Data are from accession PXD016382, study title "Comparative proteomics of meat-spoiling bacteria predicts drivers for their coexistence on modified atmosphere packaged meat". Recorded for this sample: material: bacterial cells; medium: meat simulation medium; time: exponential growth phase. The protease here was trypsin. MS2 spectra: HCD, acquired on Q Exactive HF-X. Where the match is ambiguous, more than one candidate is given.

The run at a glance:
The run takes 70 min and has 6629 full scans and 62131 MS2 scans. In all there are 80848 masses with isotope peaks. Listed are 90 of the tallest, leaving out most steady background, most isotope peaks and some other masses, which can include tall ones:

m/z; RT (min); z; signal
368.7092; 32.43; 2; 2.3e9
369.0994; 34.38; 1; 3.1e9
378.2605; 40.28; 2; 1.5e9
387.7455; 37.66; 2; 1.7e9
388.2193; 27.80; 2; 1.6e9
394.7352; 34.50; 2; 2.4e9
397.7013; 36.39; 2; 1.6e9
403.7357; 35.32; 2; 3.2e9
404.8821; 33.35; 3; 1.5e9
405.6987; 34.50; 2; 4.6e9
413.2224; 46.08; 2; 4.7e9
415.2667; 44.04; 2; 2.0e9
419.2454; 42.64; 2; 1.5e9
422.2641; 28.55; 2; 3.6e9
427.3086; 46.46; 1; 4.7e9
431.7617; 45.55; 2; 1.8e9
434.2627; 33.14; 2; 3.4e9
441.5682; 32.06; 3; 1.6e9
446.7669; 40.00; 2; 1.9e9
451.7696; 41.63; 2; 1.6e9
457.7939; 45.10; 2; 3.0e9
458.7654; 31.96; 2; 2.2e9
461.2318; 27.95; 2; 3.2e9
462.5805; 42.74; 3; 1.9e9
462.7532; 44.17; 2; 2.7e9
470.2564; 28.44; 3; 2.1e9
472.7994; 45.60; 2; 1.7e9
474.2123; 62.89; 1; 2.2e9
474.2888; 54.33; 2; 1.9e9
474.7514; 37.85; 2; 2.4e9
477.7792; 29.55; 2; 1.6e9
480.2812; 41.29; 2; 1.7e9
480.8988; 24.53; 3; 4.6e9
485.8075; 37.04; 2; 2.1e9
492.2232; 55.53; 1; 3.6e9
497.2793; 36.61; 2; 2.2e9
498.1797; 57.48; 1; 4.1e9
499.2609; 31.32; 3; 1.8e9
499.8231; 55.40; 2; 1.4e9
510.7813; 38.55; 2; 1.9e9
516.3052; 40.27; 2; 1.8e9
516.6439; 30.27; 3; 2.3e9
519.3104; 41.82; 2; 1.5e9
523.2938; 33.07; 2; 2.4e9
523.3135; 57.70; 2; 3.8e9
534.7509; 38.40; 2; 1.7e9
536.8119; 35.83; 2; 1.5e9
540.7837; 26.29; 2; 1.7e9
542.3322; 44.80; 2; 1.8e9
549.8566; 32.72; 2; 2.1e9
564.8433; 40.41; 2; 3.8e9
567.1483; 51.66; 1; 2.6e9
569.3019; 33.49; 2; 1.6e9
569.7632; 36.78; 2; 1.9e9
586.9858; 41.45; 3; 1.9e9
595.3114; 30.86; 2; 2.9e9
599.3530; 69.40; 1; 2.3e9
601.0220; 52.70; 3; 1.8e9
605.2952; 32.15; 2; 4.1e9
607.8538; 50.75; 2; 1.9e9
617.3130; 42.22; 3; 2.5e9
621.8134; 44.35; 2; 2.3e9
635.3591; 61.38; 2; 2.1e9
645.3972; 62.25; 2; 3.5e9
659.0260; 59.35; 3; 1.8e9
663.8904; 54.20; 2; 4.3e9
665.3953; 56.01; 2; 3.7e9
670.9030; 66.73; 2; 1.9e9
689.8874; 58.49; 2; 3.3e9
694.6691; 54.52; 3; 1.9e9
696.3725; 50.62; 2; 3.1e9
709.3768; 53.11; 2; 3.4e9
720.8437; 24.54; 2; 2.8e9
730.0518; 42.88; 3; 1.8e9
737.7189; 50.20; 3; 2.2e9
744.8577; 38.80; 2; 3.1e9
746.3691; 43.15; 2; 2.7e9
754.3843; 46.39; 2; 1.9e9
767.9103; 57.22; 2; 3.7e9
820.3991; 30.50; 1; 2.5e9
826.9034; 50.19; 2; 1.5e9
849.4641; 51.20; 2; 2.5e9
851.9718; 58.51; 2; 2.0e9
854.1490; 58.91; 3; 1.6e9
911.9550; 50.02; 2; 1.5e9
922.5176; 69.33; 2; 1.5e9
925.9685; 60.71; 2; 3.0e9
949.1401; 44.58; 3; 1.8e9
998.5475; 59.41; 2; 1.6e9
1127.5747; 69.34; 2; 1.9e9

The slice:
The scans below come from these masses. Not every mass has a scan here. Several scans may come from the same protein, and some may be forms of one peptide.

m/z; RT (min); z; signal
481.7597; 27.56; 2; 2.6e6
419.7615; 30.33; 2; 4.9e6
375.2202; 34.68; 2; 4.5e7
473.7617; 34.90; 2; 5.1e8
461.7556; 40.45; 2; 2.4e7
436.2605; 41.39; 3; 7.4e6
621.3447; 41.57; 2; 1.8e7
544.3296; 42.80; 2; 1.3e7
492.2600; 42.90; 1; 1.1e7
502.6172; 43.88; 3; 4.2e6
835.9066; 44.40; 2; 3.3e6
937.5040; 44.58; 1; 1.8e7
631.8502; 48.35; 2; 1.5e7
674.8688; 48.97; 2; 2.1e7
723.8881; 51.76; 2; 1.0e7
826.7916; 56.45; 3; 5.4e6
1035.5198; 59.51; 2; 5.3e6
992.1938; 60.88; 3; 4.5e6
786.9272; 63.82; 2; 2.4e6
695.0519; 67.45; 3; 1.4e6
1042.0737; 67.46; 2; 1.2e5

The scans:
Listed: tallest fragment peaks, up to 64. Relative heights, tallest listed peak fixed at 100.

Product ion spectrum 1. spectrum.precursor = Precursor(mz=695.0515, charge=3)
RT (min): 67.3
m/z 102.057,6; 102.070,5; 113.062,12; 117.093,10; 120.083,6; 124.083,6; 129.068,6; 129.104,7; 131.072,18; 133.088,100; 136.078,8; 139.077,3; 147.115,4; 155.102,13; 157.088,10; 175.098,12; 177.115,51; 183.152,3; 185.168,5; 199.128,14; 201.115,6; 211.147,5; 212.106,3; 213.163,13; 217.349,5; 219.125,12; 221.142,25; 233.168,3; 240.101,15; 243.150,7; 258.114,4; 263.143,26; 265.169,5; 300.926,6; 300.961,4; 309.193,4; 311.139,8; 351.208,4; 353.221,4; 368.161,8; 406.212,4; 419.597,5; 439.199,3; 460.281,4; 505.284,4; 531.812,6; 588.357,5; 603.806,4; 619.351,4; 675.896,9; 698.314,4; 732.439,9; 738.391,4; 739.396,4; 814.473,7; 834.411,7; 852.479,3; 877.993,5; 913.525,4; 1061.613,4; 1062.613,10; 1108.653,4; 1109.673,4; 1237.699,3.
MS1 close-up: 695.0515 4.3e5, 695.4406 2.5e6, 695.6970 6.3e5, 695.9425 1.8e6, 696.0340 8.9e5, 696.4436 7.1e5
Peptide candidates:
  EQAGAYLIEGIHLIDEAIK: probable
Source protein: RNA methyltransferase (RAK27_06995, A0AAW9JPL6)
Labelled peaks:
- a1, 102.06
- y1-18, 129.10
- immonium Y, 136.08
- y1, 147.12
- b2-18, 240.10
- b2, 258.11
- b3-18, 311.14
- b4-18, 368.16
- b5-18, 439.20
- y4, 460.28
- y11^2, 619.35
- y12^2, 675.90
- y13^2, 732.44
- y16^2, 877.99
- y17^2, 913.53
- y10, 1108.65
- y11, 1237.70

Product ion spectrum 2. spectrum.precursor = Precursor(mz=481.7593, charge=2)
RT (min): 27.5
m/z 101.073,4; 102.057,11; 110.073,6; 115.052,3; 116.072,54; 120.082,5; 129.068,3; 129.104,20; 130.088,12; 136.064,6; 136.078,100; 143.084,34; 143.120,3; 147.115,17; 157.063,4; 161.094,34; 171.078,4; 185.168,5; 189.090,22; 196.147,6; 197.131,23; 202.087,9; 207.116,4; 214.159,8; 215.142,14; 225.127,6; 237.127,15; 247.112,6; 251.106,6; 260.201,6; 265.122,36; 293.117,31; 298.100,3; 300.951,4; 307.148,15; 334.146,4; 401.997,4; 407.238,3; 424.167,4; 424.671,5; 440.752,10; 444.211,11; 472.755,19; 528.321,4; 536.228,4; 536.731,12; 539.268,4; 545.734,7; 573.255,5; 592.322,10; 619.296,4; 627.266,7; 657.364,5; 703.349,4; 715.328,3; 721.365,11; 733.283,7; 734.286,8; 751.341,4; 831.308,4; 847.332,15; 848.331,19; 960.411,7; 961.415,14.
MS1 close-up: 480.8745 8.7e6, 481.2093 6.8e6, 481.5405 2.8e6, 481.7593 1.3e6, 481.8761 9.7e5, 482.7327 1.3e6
Peptide candidates:
  QLEGQM[+15.9949]IK: probable
Source protein: Protein translocase subunit SecY (secY, A0AAW9JRQ6)
Labelled peaks:
- a1, 101.07
- immonium E, 102.06
- y1-18, 129.10
- y1-17, 130.09
- y1, 147.12
- a2, 214.16
- b2-17, 225.13
- y2, 260.20
- y3, 407.24
- parent-18^2, 472.76
- y5-64, 528.32
- y5, 592.32
- y6-64, 657.36
- y6-18, 703.35
- y6, 721.37

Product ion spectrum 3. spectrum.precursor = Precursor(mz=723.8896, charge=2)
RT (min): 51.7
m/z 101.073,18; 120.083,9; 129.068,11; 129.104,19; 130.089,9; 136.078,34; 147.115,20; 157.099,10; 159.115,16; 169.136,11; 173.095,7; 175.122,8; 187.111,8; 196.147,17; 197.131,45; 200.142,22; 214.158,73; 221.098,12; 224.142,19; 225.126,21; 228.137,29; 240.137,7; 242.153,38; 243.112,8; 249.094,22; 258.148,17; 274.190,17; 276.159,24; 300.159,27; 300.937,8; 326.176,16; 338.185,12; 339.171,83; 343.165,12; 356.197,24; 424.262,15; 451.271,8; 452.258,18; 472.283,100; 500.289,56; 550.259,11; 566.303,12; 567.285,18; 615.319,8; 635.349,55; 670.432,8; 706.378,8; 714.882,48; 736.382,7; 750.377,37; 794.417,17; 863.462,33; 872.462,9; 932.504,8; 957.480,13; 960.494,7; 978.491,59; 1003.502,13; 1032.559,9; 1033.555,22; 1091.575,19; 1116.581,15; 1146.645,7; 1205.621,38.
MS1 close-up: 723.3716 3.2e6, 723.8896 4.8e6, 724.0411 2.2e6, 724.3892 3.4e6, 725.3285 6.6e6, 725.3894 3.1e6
Peptide candidates:
  QLNLDIDYPVEK: secure
Source protein: RNA methyltransferase (RAK27_06995, A0AAW9JPL6)
Labelled peaks:
- a1, 101.07
- y1-18, 129.10
- y1-17, 130.09
- immonium Y, 136.08
- y1, 147.12
- internal PV-28, 169.14
- internal PV, 197.13
- internal LN-28, 200.14
- a2, 214.16
- b2-18, 224.14
- b2-17, 225.13
- internal LN, 228.14
- b2, 242.15
- y2-18, 258.15
- y2, 276.16
- internal PVE, 326.18
- b3-18, 338.19
- b3-17, 339.17
- internal NLD, 343.17
- b3, 356.20
- b4-18, 451.27
- b4-17, 452.26
- y4, 472.28
- b5-18, 566.30
- b5-17, 567.29
- y5, 635.35
- parent-18^2, 714.88
- y6, 750.38
- b7-18, 794.42
- y7, 863.46
- b8-18, 957.48
- y8, 978.49
- y9, 1091.58
- y10, 1205.62

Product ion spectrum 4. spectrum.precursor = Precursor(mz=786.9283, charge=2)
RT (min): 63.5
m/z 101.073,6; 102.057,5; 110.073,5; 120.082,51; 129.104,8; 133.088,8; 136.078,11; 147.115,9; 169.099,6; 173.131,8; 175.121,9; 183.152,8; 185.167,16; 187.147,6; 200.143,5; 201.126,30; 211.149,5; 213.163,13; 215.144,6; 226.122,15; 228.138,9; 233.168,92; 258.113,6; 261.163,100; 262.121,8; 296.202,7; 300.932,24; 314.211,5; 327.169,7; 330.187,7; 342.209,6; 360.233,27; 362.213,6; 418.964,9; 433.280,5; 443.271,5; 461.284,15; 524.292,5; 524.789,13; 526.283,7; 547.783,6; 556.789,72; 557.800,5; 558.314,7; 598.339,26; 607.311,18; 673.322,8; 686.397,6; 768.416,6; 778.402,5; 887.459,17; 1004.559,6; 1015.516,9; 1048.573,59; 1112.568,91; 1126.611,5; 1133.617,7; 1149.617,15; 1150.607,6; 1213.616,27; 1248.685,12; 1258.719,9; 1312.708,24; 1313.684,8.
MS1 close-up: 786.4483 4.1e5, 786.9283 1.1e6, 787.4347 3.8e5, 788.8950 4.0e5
Peptide candidates:
  FIVTPQTIM[+15.9949]GFFR: secure
Source protein: Protein translocase subunit SecY (secY, A0AAW9JRQ6)
Labelled peaks:
- immonium Q, 101.07
- immonium F, 120.08
- internal VT-28, 173.13
- y1, 175.12
- internal IV-28, 185.17
- internal TI-28, 187.15
- internal VT, 201.13
- internal IV, 213.16
- internal TI, 215.14
- internal PQ, 226.12
- a2, 233.17
- b2, 261.16
- internal IVT-18, 296.20
- internal IVT, 314.21
- internal TPQ, 327.17
- b3, 360.23
- b4-18, 443.27
- b4, 461.28
- y9-64^2, 524.79
- y4, 526.28
- y9-18^2, 547.78
- y9^2, 556.79
- y10^2, 607.31
- y5, 673.32
- b6, 686.40
- y7, 887.46
- y8, 1015.52
- y9-64, 1048.57
- y9, 1112.57
- y10-64, 1149.62
- y10, 1213.62
- y11-64, 1248.69

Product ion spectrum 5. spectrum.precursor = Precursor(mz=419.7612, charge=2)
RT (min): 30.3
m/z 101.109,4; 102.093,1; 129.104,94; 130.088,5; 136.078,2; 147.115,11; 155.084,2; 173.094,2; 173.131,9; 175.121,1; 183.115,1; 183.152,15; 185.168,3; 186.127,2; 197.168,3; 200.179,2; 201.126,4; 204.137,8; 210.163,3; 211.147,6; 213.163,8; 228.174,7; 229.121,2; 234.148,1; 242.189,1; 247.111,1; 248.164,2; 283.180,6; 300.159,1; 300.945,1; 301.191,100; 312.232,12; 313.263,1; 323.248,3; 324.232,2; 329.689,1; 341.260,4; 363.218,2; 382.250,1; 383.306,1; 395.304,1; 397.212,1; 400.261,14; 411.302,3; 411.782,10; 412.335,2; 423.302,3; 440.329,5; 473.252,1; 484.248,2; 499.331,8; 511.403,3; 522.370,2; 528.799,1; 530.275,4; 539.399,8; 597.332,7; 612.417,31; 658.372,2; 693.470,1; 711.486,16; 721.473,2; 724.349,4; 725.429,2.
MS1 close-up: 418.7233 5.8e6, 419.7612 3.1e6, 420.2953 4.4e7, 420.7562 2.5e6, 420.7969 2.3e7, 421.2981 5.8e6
Peptide candidates:
  IKISYSK: probable
Source protein: Protein translocase subunit SecY (secY, A0AAW9JRQ6)
Labelled peaks:
- immonium K, 101.11
- y1-18, 129.10
- y1-17, 130.09
- immonium Y, 136.08
- y1, 147.12
- y2, 234.15
- b2, 242.19
- y6^2, 363.22
- y3, 397.21
- y4, 484.25
- y5, 597.33
- y6, 725.43
Likely co-fragmented peptide: KVIVVPGK, charge 2, m/z 420.29; its peaks: y2 204.14, b2 228.17, y3 301.19, b3 341.26, y4 400.26, b4 440.33, y5 499.33, b5 539.40, y6 612.42, b7 693.47, y7 711.49

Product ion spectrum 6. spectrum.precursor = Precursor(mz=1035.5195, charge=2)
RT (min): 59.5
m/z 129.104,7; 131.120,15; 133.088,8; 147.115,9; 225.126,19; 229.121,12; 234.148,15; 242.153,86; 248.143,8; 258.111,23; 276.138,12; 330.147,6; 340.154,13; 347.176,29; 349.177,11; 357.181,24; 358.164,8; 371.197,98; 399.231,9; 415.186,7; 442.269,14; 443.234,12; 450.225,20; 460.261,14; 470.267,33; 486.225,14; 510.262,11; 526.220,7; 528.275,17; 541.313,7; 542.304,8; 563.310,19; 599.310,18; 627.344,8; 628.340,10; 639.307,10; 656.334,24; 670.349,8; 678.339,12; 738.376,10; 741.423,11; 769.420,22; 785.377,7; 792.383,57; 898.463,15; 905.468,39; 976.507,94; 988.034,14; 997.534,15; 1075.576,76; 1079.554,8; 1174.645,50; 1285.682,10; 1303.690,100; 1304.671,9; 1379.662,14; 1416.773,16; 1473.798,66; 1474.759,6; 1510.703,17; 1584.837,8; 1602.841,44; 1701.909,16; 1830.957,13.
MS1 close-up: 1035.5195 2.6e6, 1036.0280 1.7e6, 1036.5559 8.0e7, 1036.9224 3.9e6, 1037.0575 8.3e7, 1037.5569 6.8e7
Peptide candidates:
  QFALVMGNEGNGLSEDFLK isolated at M+1: probable
Source protein: RNA methyltransferase (RAK27_06995, A0AAW9JPL6)
Labelled peaks:
- y1-18, 129.10
- y1, 147.12
- a2, 248.14
- b2, 276.14
- b3-17, 330.15
- b3, 347.18
- b4-17, 443.23
- b4, 460.26
- b5-17, 542.30
- y6, 738.38
- y10, 1079.55
- y13, 1379.66
- y14, 1510.70

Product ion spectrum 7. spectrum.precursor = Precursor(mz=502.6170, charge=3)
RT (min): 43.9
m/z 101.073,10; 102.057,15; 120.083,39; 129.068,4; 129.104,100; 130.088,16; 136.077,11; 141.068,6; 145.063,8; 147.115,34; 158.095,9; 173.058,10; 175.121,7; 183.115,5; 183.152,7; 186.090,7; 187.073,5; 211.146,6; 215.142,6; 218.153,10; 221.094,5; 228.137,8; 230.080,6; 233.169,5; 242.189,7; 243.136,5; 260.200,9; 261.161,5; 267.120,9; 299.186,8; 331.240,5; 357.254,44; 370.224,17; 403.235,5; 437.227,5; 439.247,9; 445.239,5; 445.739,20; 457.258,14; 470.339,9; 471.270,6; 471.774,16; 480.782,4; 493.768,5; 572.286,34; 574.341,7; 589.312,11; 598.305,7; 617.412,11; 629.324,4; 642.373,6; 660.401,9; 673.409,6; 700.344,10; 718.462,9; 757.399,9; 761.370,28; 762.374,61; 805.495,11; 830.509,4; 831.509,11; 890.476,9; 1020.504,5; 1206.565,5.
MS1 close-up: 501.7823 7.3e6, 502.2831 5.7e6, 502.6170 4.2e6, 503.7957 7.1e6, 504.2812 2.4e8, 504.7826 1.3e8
Peptide candidates:
  RAAASDQSTFLPLK isolated at M+1: secure
Source protein: Protein translocase subunit SecY (secY, A0AAW9JRQ6)
Labelled peaks:
- immonium Q, 101.07
- immonium F, 120.08
- y1-18, 129.10
- y1-17, 130.09
- y1, 147.12
- y2-18, 242.19
- y2, 260.20
- b3, 299.19
- y3, 357.25
- b4, 370.22
- b5-18, 439.25
- b5, 457.26
- y4, 470.34
- b6, 572.29
- y5, 617.41
- b7, 700.34
- y6, 718.46
- y7, 805.50

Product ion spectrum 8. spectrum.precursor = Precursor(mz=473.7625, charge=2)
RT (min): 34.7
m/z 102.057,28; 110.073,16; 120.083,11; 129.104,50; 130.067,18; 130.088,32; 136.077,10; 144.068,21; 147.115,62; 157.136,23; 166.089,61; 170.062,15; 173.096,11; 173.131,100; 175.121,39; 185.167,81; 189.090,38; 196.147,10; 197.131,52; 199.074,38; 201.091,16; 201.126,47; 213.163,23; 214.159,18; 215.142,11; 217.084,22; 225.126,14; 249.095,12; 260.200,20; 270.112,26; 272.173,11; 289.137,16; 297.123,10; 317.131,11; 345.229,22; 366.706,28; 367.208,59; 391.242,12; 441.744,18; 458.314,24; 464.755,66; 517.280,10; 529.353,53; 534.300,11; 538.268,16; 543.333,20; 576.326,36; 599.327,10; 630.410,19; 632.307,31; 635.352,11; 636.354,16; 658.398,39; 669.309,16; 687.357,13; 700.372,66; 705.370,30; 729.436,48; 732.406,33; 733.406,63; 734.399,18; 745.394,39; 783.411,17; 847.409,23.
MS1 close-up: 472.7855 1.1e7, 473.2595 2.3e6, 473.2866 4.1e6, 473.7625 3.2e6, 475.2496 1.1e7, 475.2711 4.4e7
Compared with scan 2, the neutral mass is about 15.99 Da lighter. The peaks in common include scan 2's y1 and y2. Moved by the same mass: scan 2's y3 to 391.24, y5 to 576.33, y6 to 705.37.
Peptide candidates:
  QLEGQMIK: secure
Source protein: Protein translocase subunit SecY (secY, A0AAW9JRQ6)
Labelled peaks:
- immonium E, 102.06
- y1-18, 129.10
- y1-17, 130.09
- y1, 147.12
- a2, 214.16
- b2-17, 225.13
- y2, 260.20
- y3, 391.24
- parent-18^2, 464.76
- b5-18, 538.27
- y5, 576.33
- b6-18, 669.31
- y6-18, 687.36
- y6, 705.37

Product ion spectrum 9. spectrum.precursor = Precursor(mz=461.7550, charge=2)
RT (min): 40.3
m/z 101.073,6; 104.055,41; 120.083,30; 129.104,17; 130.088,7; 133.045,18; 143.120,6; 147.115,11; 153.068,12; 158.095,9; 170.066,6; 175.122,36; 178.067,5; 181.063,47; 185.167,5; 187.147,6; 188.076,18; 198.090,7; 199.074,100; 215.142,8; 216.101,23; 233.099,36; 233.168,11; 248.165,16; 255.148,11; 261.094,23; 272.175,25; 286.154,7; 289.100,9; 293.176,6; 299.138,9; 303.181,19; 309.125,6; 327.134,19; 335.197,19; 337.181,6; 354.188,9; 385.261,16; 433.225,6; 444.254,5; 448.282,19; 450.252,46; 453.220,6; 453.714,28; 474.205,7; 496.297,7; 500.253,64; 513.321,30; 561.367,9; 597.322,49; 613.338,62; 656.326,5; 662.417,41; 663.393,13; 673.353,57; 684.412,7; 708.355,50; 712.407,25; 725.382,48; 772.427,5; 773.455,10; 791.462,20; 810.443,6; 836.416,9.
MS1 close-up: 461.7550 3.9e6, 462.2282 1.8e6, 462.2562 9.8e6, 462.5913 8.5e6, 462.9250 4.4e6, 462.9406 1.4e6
Peptide candidates:
  METILSTK: secure
Source protein: RNA methyltransferase (RAK27_06995, A0AAW9JPL6)
Labelled peaks:
- immonium M, 104.06
- y1-18, 129.10
- y1-17, 130.09
- y1, 147.12
- a2, 233.10
- y2, 248.17
- b2, 261.09
- y3, 335.20
- y4, 448.28
- y5, 561.37
- y6, 662.42
- y7-18, 773.46
- y7, 791.46
Likely co-fragmented peptide: VREDIVC[+57.0215]QLPR, charge 3, m/z 462.26; its peaks: y1 175.12, y2 272.18, y3 385.26, b4 500.25, y4 513.32, b5 613.34, y5 673.35, b6 712.41, y6 772.43

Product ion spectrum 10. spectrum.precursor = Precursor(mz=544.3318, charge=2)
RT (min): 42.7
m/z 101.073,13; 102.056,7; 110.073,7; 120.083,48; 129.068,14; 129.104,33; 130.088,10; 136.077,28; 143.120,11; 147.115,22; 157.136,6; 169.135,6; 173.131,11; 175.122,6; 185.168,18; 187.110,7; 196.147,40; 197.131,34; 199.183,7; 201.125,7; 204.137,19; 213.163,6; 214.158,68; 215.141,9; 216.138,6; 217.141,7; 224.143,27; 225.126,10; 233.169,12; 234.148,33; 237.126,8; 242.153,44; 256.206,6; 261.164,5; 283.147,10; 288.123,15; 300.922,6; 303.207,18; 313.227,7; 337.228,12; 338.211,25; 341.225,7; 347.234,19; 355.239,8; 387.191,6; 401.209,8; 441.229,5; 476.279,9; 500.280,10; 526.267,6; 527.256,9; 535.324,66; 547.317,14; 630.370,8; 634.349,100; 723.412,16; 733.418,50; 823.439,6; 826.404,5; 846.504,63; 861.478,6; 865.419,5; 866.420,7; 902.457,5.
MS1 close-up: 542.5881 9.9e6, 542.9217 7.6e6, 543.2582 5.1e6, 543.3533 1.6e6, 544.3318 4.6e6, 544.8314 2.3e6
Peptide candidates:
  QILVSAEISK: secure
Source protein: RNA methyltransferase (RAK27_06995, A0AAW9JPL6)
Labelled peaks:
- a1, 101.07
- immonium E, 102.06
- y1-18, 129.10
- y1-17, 130.09
- y1, 147.12
- internal IS-28, 173.13
- internal LV-28, 185.17
- internal VS, 187.11
- internal IS, 201.13
- internal LV, 213.16
- a2, 214.16
- y2-18, 216.14
- b2-18, 224.14
- b2-17, 225.13
- y2, 234.15
- b2, 242.15
- internal SAE, 288.12
- b3-18, 337.23
- b3-17, 338.21
- y3, 347.23
- b3, 355.24
- internal VSAE, 387.19
- internal SAEI, 401.21
- y4, 476.28
- parent-18^2, 535.32
- y5, 547.32
- y6, 634.35
- b7-18, 723.41
- y7, 733.42
- y8, 846.50

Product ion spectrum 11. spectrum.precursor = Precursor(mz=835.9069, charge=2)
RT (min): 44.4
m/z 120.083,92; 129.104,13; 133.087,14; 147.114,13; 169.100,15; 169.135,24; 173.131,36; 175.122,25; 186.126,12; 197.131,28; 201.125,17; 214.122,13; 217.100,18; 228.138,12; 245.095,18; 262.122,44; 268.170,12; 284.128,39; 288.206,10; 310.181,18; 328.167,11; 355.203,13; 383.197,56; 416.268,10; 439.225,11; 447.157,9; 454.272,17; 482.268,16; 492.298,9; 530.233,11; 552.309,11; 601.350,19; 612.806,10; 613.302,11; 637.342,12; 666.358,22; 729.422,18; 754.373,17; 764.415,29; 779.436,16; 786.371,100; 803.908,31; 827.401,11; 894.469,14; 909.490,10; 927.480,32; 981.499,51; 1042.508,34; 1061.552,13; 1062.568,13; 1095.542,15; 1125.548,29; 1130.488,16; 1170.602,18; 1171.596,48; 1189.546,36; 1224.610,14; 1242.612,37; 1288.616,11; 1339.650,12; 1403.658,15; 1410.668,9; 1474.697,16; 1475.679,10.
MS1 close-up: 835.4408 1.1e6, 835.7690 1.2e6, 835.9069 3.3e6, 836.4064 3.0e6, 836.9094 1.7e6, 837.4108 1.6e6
Peptide candidates:
  VPADVM[+15.9949]DYYNAQIR: secure
Source protein: Protein translocase subunit SecY (secY, A0AAW9JRQ6)
Labelled peaks:
- a2, 169.14
- y1, 175.12
- b2, 197.13
- b3, 268.17
- internal PAD, 284.13
- y2, 288.21
- a4, 355.20
- b4, 383.20
- y3, 416.27
- a5, 454.27
- b5, 482.27
- internal PADVM[+15.9949], 530.23
- y5, 601.35
- y13-64^2, 754.37
- y6, 764.42
- y13^2, 786.37
- parent-64^2, 803.91
- parent-17^2, 827.40
- y7, 927.48
- y8, 1042.51
- y9-64, 1125.55
- y9, 1189.55
- y10-64, 1224.61
- y10, 1288.62
- y11-64, 1339.65

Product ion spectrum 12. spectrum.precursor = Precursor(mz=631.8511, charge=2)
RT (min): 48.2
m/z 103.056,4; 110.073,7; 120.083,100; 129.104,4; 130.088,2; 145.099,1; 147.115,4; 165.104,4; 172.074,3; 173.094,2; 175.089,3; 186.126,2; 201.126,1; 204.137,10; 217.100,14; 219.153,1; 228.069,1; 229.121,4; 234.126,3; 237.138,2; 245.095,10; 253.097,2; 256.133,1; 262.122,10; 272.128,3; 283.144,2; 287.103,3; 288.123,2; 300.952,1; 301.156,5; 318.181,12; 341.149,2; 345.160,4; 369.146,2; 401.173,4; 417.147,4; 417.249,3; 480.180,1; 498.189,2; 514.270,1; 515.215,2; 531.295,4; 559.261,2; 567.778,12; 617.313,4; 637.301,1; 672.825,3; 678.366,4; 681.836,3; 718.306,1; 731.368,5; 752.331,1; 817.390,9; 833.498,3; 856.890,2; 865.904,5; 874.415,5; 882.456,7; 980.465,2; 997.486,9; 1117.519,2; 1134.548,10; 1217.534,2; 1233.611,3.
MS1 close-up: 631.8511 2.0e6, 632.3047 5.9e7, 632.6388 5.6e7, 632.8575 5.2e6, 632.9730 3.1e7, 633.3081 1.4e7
Peptide candidates:
  TADAAGFGGVVLGK: probable
Source protein: RNA methyltransferase (RAK27_06995, A0AAW9JPL6)
Labelled peaks:
- immonium F, 120.08
- y1-18, 129.10
- y1-17, 130.09
- a2, 145.10
- y1, 147.12
- b2, 173.09
- y2-18, 186.13
- y2, 204.14
- internal GFG, 262.12
- b3, 288.12
- b4-18, 341.15
- y9^2, 417.25
- y9, 833.50

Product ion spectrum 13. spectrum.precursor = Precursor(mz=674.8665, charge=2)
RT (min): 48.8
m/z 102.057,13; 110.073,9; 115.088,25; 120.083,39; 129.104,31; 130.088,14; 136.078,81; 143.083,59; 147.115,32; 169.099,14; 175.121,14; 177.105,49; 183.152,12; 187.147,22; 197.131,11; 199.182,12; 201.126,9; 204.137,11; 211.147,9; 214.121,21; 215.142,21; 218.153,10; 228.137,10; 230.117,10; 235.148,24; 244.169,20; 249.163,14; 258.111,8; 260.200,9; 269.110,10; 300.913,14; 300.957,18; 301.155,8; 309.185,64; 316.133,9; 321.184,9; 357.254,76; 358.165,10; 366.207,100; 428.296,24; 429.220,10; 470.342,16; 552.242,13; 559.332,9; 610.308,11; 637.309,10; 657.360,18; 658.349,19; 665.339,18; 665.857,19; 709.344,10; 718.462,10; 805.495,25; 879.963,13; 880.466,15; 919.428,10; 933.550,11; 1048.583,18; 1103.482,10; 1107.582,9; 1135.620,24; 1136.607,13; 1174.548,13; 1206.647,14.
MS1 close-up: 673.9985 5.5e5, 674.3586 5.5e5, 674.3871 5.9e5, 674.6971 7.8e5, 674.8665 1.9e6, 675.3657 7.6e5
Peptide candidates:
  AAASDQSTFLPLK: secure
Source protein: Protein translocase subunit SecY (secY, A0AAW9JRQ6)
Labelled peaks:
- a2, 115.09
- immonium F, 120.08
- y1-18, 129.10
- y1-17, 130.09
- b2, 143.08
- y1, 147.12
- b3, 214.12
- internal AAS, 230.12
- y2, 260.20
- b4, 301.16
- y3, 357.25
- y4, 470.34
- parent-18^2, 665.86
- y6, 718.46
- y7, 805.50
- y8, 933.55
- y9, 1048.58
- y10, 1135.62
- y11, 1206.65

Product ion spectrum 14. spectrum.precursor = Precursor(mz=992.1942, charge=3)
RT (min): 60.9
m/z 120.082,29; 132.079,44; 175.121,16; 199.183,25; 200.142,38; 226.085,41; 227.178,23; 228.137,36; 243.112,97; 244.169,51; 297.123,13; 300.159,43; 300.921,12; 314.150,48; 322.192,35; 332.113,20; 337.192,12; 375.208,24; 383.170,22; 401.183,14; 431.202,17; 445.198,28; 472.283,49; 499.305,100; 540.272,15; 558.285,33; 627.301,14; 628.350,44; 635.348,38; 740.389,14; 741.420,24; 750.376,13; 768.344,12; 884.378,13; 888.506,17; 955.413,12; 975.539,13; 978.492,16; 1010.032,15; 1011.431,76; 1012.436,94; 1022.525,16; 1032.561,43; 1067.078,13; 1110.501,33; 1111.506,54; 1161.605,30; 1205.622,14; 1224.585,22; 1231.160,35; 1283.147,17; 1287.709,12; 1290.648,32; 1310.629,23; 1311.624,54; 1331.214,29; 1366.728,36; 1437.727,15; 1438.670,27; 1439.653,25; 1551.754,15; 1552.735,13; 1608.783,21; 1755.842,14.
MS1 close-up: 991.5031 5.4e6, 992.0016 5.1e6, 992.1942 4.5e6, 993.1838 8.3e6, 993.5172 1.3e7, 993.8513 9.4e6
Compared with scan 3, this peptide measures about 1527.80 Da heavier. Recurring here: scan 3's y4, y5, y6, y8 and y10.
Peptide candidates:
  NQASISELIISEDKQLNLDIDYPVEK: probable
Source protein: RNA methyltransferase (RAK27_06995, A0AAW9JPL6)
Labelled peaks:
- b2-17, 226.09
- b2, 243.11
- b3-17, 297.12
- b3, 314.15
- internal SED, 332.11
- b4-18, 383.17
- b4, 401.18
- internal ISED, 445.20
- y4, 472.28
- y5, 635.35
- y6, 750.38
- y8, 978.49
- y17^2, 1010.03
- b21-18^2, 1161.61
- y10, 1205.62
- y21^2, 1231.16
- y22^2, 1287.71
- y23^2, 1331.21
- y24^2, 1366.73

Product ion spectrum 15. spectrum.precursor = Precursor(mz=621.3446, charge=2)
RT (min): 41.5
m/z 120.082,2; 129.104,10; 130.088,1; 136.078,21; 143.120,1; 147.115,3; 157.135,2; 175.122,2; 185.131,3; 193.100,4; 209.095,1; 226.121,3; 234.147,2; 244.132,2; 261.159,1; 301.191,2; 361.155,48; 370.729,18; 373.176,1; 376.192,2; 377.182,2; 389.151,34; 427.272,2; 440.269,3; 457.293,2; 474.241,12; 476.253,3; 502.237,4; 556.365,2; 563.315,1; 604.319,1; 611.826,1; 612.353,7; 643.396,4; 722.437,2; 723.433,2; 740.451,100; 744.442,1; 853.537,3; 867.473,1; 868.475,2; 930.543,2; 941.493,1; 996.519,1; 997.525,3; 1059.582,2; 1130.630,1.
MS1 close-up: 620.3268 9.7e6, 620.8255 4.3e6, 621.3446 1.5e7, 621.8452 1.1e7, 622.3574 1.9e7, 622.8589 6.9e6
Peptide candidates:
  [-17.0265]-QGGYIPSVRPGK: secure
Source protein: Protein translocase subunit SecY (secY, A0AAW9JRQ6)
Labelled peaks:
- y1-18, 129.10
- y1-17, 130.09
- immonium Y, 136.08
- y1, 147.12
- y3, 301.19
- a4, 361.16
- y7^2, 370.73
- b4, 389.15
- y8^2, 427.27
- y4-17, 440.27
- y4, 457.29
- a5, 474.24
- b5, 502.24
- y5, 556.37
- y6, 643.40
- y7-18, 722.44
- y7, 740.45
- y8, 853.54
- b9, 941.49

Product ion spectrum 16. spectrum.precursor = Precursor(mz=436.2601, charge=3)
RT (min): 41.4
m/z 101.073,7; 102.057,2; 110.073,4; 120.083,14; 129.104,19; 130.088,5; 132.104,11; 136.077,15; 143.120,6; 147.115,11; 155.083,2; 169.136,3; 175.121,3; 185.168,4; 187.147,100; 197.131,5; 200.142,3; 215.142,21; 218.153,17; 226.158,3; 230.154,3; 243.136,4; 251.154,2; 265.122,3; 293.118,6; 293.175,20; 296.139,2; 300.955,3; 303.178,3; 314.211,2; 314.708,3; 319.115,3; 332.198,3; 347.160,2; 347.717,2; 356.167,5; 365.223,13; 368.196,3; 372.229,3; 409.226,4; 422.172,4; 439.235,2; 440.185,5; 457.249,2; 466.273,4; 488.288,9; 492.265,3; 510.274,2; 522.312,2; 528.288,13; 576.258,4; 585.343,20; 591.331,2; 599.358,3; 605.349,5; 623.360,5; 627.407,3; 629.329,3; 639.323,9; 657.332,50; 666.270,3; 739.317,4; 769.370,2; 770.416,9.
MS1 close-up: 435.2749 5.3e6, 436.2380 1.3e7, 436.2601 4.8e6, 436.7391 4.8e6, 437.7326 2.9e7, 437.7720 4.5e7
Peptide candidates:
  LGTHITVPGVNAK: secure
Source protein: Protein translocase subunit SecY (secY, A0AAW9JRQ6)
Labelled peaks:
- immonium H, 110.07
- y1-18, 129.10
- y1-17, 130.09
- a2, 143.12
- y1, 147.12
- y2-18, 200.14
- y2, 218.15
- y6^2, 293.18
- internal GTH, 296.14
- b6-18^2, 303.18
- internal ITV, 314.21
- y3, 332.20
- internal PGVN, 368.20
- b4, 409.23
- internal PGVNA, 439.24
- y5, 488.29
- b5, 522.31
- y6, 585.34
- b6-18, 605.35
- b6, 623.36
Likely co-fragmented peptide: TLEYFAK, charge 2, m/z 436.24; its peaks: b2 215.14, y3 365.22, y4 528.29, y5 657.33, y6 770.42

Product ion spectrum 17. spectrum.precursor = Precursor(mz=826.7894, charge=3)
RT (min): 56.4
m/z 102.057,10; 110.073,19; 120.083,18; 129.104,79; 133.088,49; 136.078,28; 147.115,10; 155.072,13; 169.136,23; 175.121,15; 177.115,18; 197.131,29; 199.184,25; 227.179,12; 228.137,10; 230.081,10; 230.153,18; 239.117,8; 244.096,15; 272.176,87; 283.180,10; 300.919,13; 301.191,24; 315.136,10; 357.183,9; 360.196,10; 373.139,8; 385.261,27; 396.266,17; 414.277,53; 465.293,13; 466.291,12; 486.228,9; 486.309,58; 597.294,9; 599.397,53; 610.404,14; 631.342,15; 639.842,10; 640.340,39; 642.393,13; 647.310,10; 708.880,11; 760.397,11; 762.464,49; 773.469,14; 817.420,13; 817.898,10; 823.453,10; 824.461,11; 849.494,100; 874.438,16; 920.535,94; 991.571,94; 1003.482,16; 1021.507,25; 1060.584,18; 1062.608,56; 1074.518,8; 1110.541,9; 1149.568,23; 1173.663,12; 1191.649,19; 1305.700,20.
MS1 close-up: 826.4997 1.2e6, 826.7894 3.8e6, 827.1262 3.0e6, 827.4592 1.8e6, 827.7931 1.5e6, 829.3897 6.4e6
Peptide candidates:
  ATKIPVYGTELNEAAASYLTIPR: secure
Source protein: RNA methyltransferase (RAK27_06995, A0AAW9JPL6)
Labelled peaks:
- immonium E, 102.06
- immonium Y, 136.08
- internal PV-28, 169.14
- y1, 175.12
- internal PV, 197.13
- internal LN, 228.14
- internal TK, 230.15
- internal NE, 244.10
- y2, 272.18
- b3-18, 283.18
- b3, 301.19
- internal NEA, 315.14
- internal ELN, 357.18
- internal PVY, 360.20
- y3, 385.26
- b4-18, 396.27
- b4, 414.28
- internal ELNE, 486.23
- y4, 486.31
- y5, 599.40
- b6, 610.40
- internal PVYGTE, 647.31
- b13^2, 708.88
- y6, 762.46
- b7, 773.47
- y7, 849.49
- y8, 920.54
- y9, 991.57
- b10, 1060.58
- y10, 1062.61
- b11, 1173.66
- y11, 1191.65
- y12, 1305.70

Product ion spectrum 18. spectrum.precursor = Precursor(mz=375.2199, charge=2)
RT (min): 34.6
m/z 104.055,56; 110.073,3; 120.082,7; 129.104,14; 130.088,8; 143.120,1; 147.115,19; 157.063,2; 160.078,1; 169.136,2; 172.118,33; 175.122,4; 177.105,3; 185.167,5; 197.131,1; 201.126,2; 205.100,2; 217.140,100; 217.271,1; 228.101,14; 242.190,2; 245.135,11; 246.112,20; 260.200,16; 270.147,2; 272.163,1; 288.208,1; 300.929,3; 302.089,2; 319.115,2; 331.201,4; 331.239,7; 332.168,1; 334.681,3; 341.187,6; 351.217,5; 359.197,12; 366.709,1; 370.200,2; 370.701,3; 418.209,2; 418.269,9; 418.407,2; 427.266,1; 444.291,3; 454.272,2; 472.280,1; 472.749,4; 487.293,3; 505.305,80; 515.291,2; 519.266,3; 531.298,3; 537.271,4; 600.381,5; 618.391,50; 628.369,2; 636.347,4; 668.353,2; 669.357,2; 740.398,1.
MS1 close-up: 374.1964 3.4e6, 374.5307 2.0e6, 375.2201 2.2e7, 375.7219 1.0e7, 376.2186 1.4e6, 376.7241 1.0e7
Peptide candidates:
  MLSSALK: secure
Source protein: Protein translocase subunit SecY (secY, A0AAW9JRQ6)
Labelled peaks:
- immonium M, 104.06
- y1-18, 129.10
- y1-17, 130.09
- y1, 147.12
- y4-17^2, 201.13
- a2, 217.14
- internal SSA-18, 228.10
- y2-18, 242.19
- b2, 245.14
- internal SSA, 246.11
- y2, 260.20
- internal SAL, 272.16
- y3, 331.24
- b3, 332.17
- internal LSSA, 359.20
- parent-17^2, 366.71
- y4, 418.27
- y5-18, 487.29
- y5, 505.31
- y6-18, 600.38
- y6, 618.39

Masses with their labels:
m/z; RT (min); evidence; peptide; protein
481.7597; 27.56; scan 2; QLEGQM[+15.9949]IK; secY
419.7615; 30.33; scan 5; IKISYSK; secY
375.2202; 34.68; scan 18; MLSSALK; secY
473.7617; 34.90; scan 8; QLEGQMIK; secY
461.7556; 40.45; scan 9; METILSTK; RNA methyltransferase (A0AAW9JPL6)
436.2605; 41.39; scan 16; LGTHITVPGVNAK; secY
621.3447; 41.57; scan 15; [-17.0265]-QGGYIPSVRPGK; secY
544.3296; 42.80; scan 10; QILVSAEISK; RNA methyltransferase (A0AAW9JPL6)
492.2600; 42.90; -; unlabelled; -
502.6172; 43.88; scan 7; RAAASDQSTFLPLK isolated at M+1; secY
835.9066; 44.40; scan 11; VPADVM[+15.9949]DYYNAQIR; secY
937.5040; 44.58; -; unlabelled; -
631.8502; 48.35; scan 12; TADAAGFGGVVLGK; RNA methyltransferase (A0AAW9JPL6)
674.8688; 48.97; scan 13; AAASDQSTFLPLK; secY
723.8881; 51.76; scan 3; QLNLDIDYPVEK; RNA methyltransferase (A0AAW9JPL6)
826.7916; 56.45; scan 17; ATKIPVYGTELNEAAASYLTIPR; RNA methyltransferase (A0AAW9JPL6)
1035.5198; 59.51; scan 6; QFALVMGNEGNGLSEDFLK isolated at M+1; RNA methyltransferase (A0AAW9JPL6)
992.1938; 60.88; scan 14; NQASISELIISEDKQLNLDIDYPVEK; RNA methyltransferase (A0AAW9JPL6)
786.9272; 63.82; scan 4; FIVTPQTIM[+15.9949]GFFR; secY
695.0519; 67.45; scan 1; EQAGAYLIEGIHLIDEAIK; RNA methyltransferase (A0AAW9JPL6)
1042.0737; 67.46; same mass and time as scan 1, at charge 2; EQAGAYLIEGIHLIDEAIK; RNA methyltransferase (A0AAW9JPL6)

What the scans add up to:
- Scans 1, 3, 6, 9, 10, 12, 14 and 17: 8 peptides of RNA methyltransferase (RAK27_06995, A0AAW9JPL6). These scans cover residues 1-8, 25-79, 127-140, 177-199 and 202-220 of its 254 residues.
- Scans 2, 4, 5, 7, 8, 11, 13, 15, 16 and 18: 9 peptides of Protein translocase subunit SecY (secY, A0AAW9JRQ6). These scans cover residues 4-10, 30-42, 191-204, 241-261, 276-288, 343-354 and 415-422 of its 430 residues.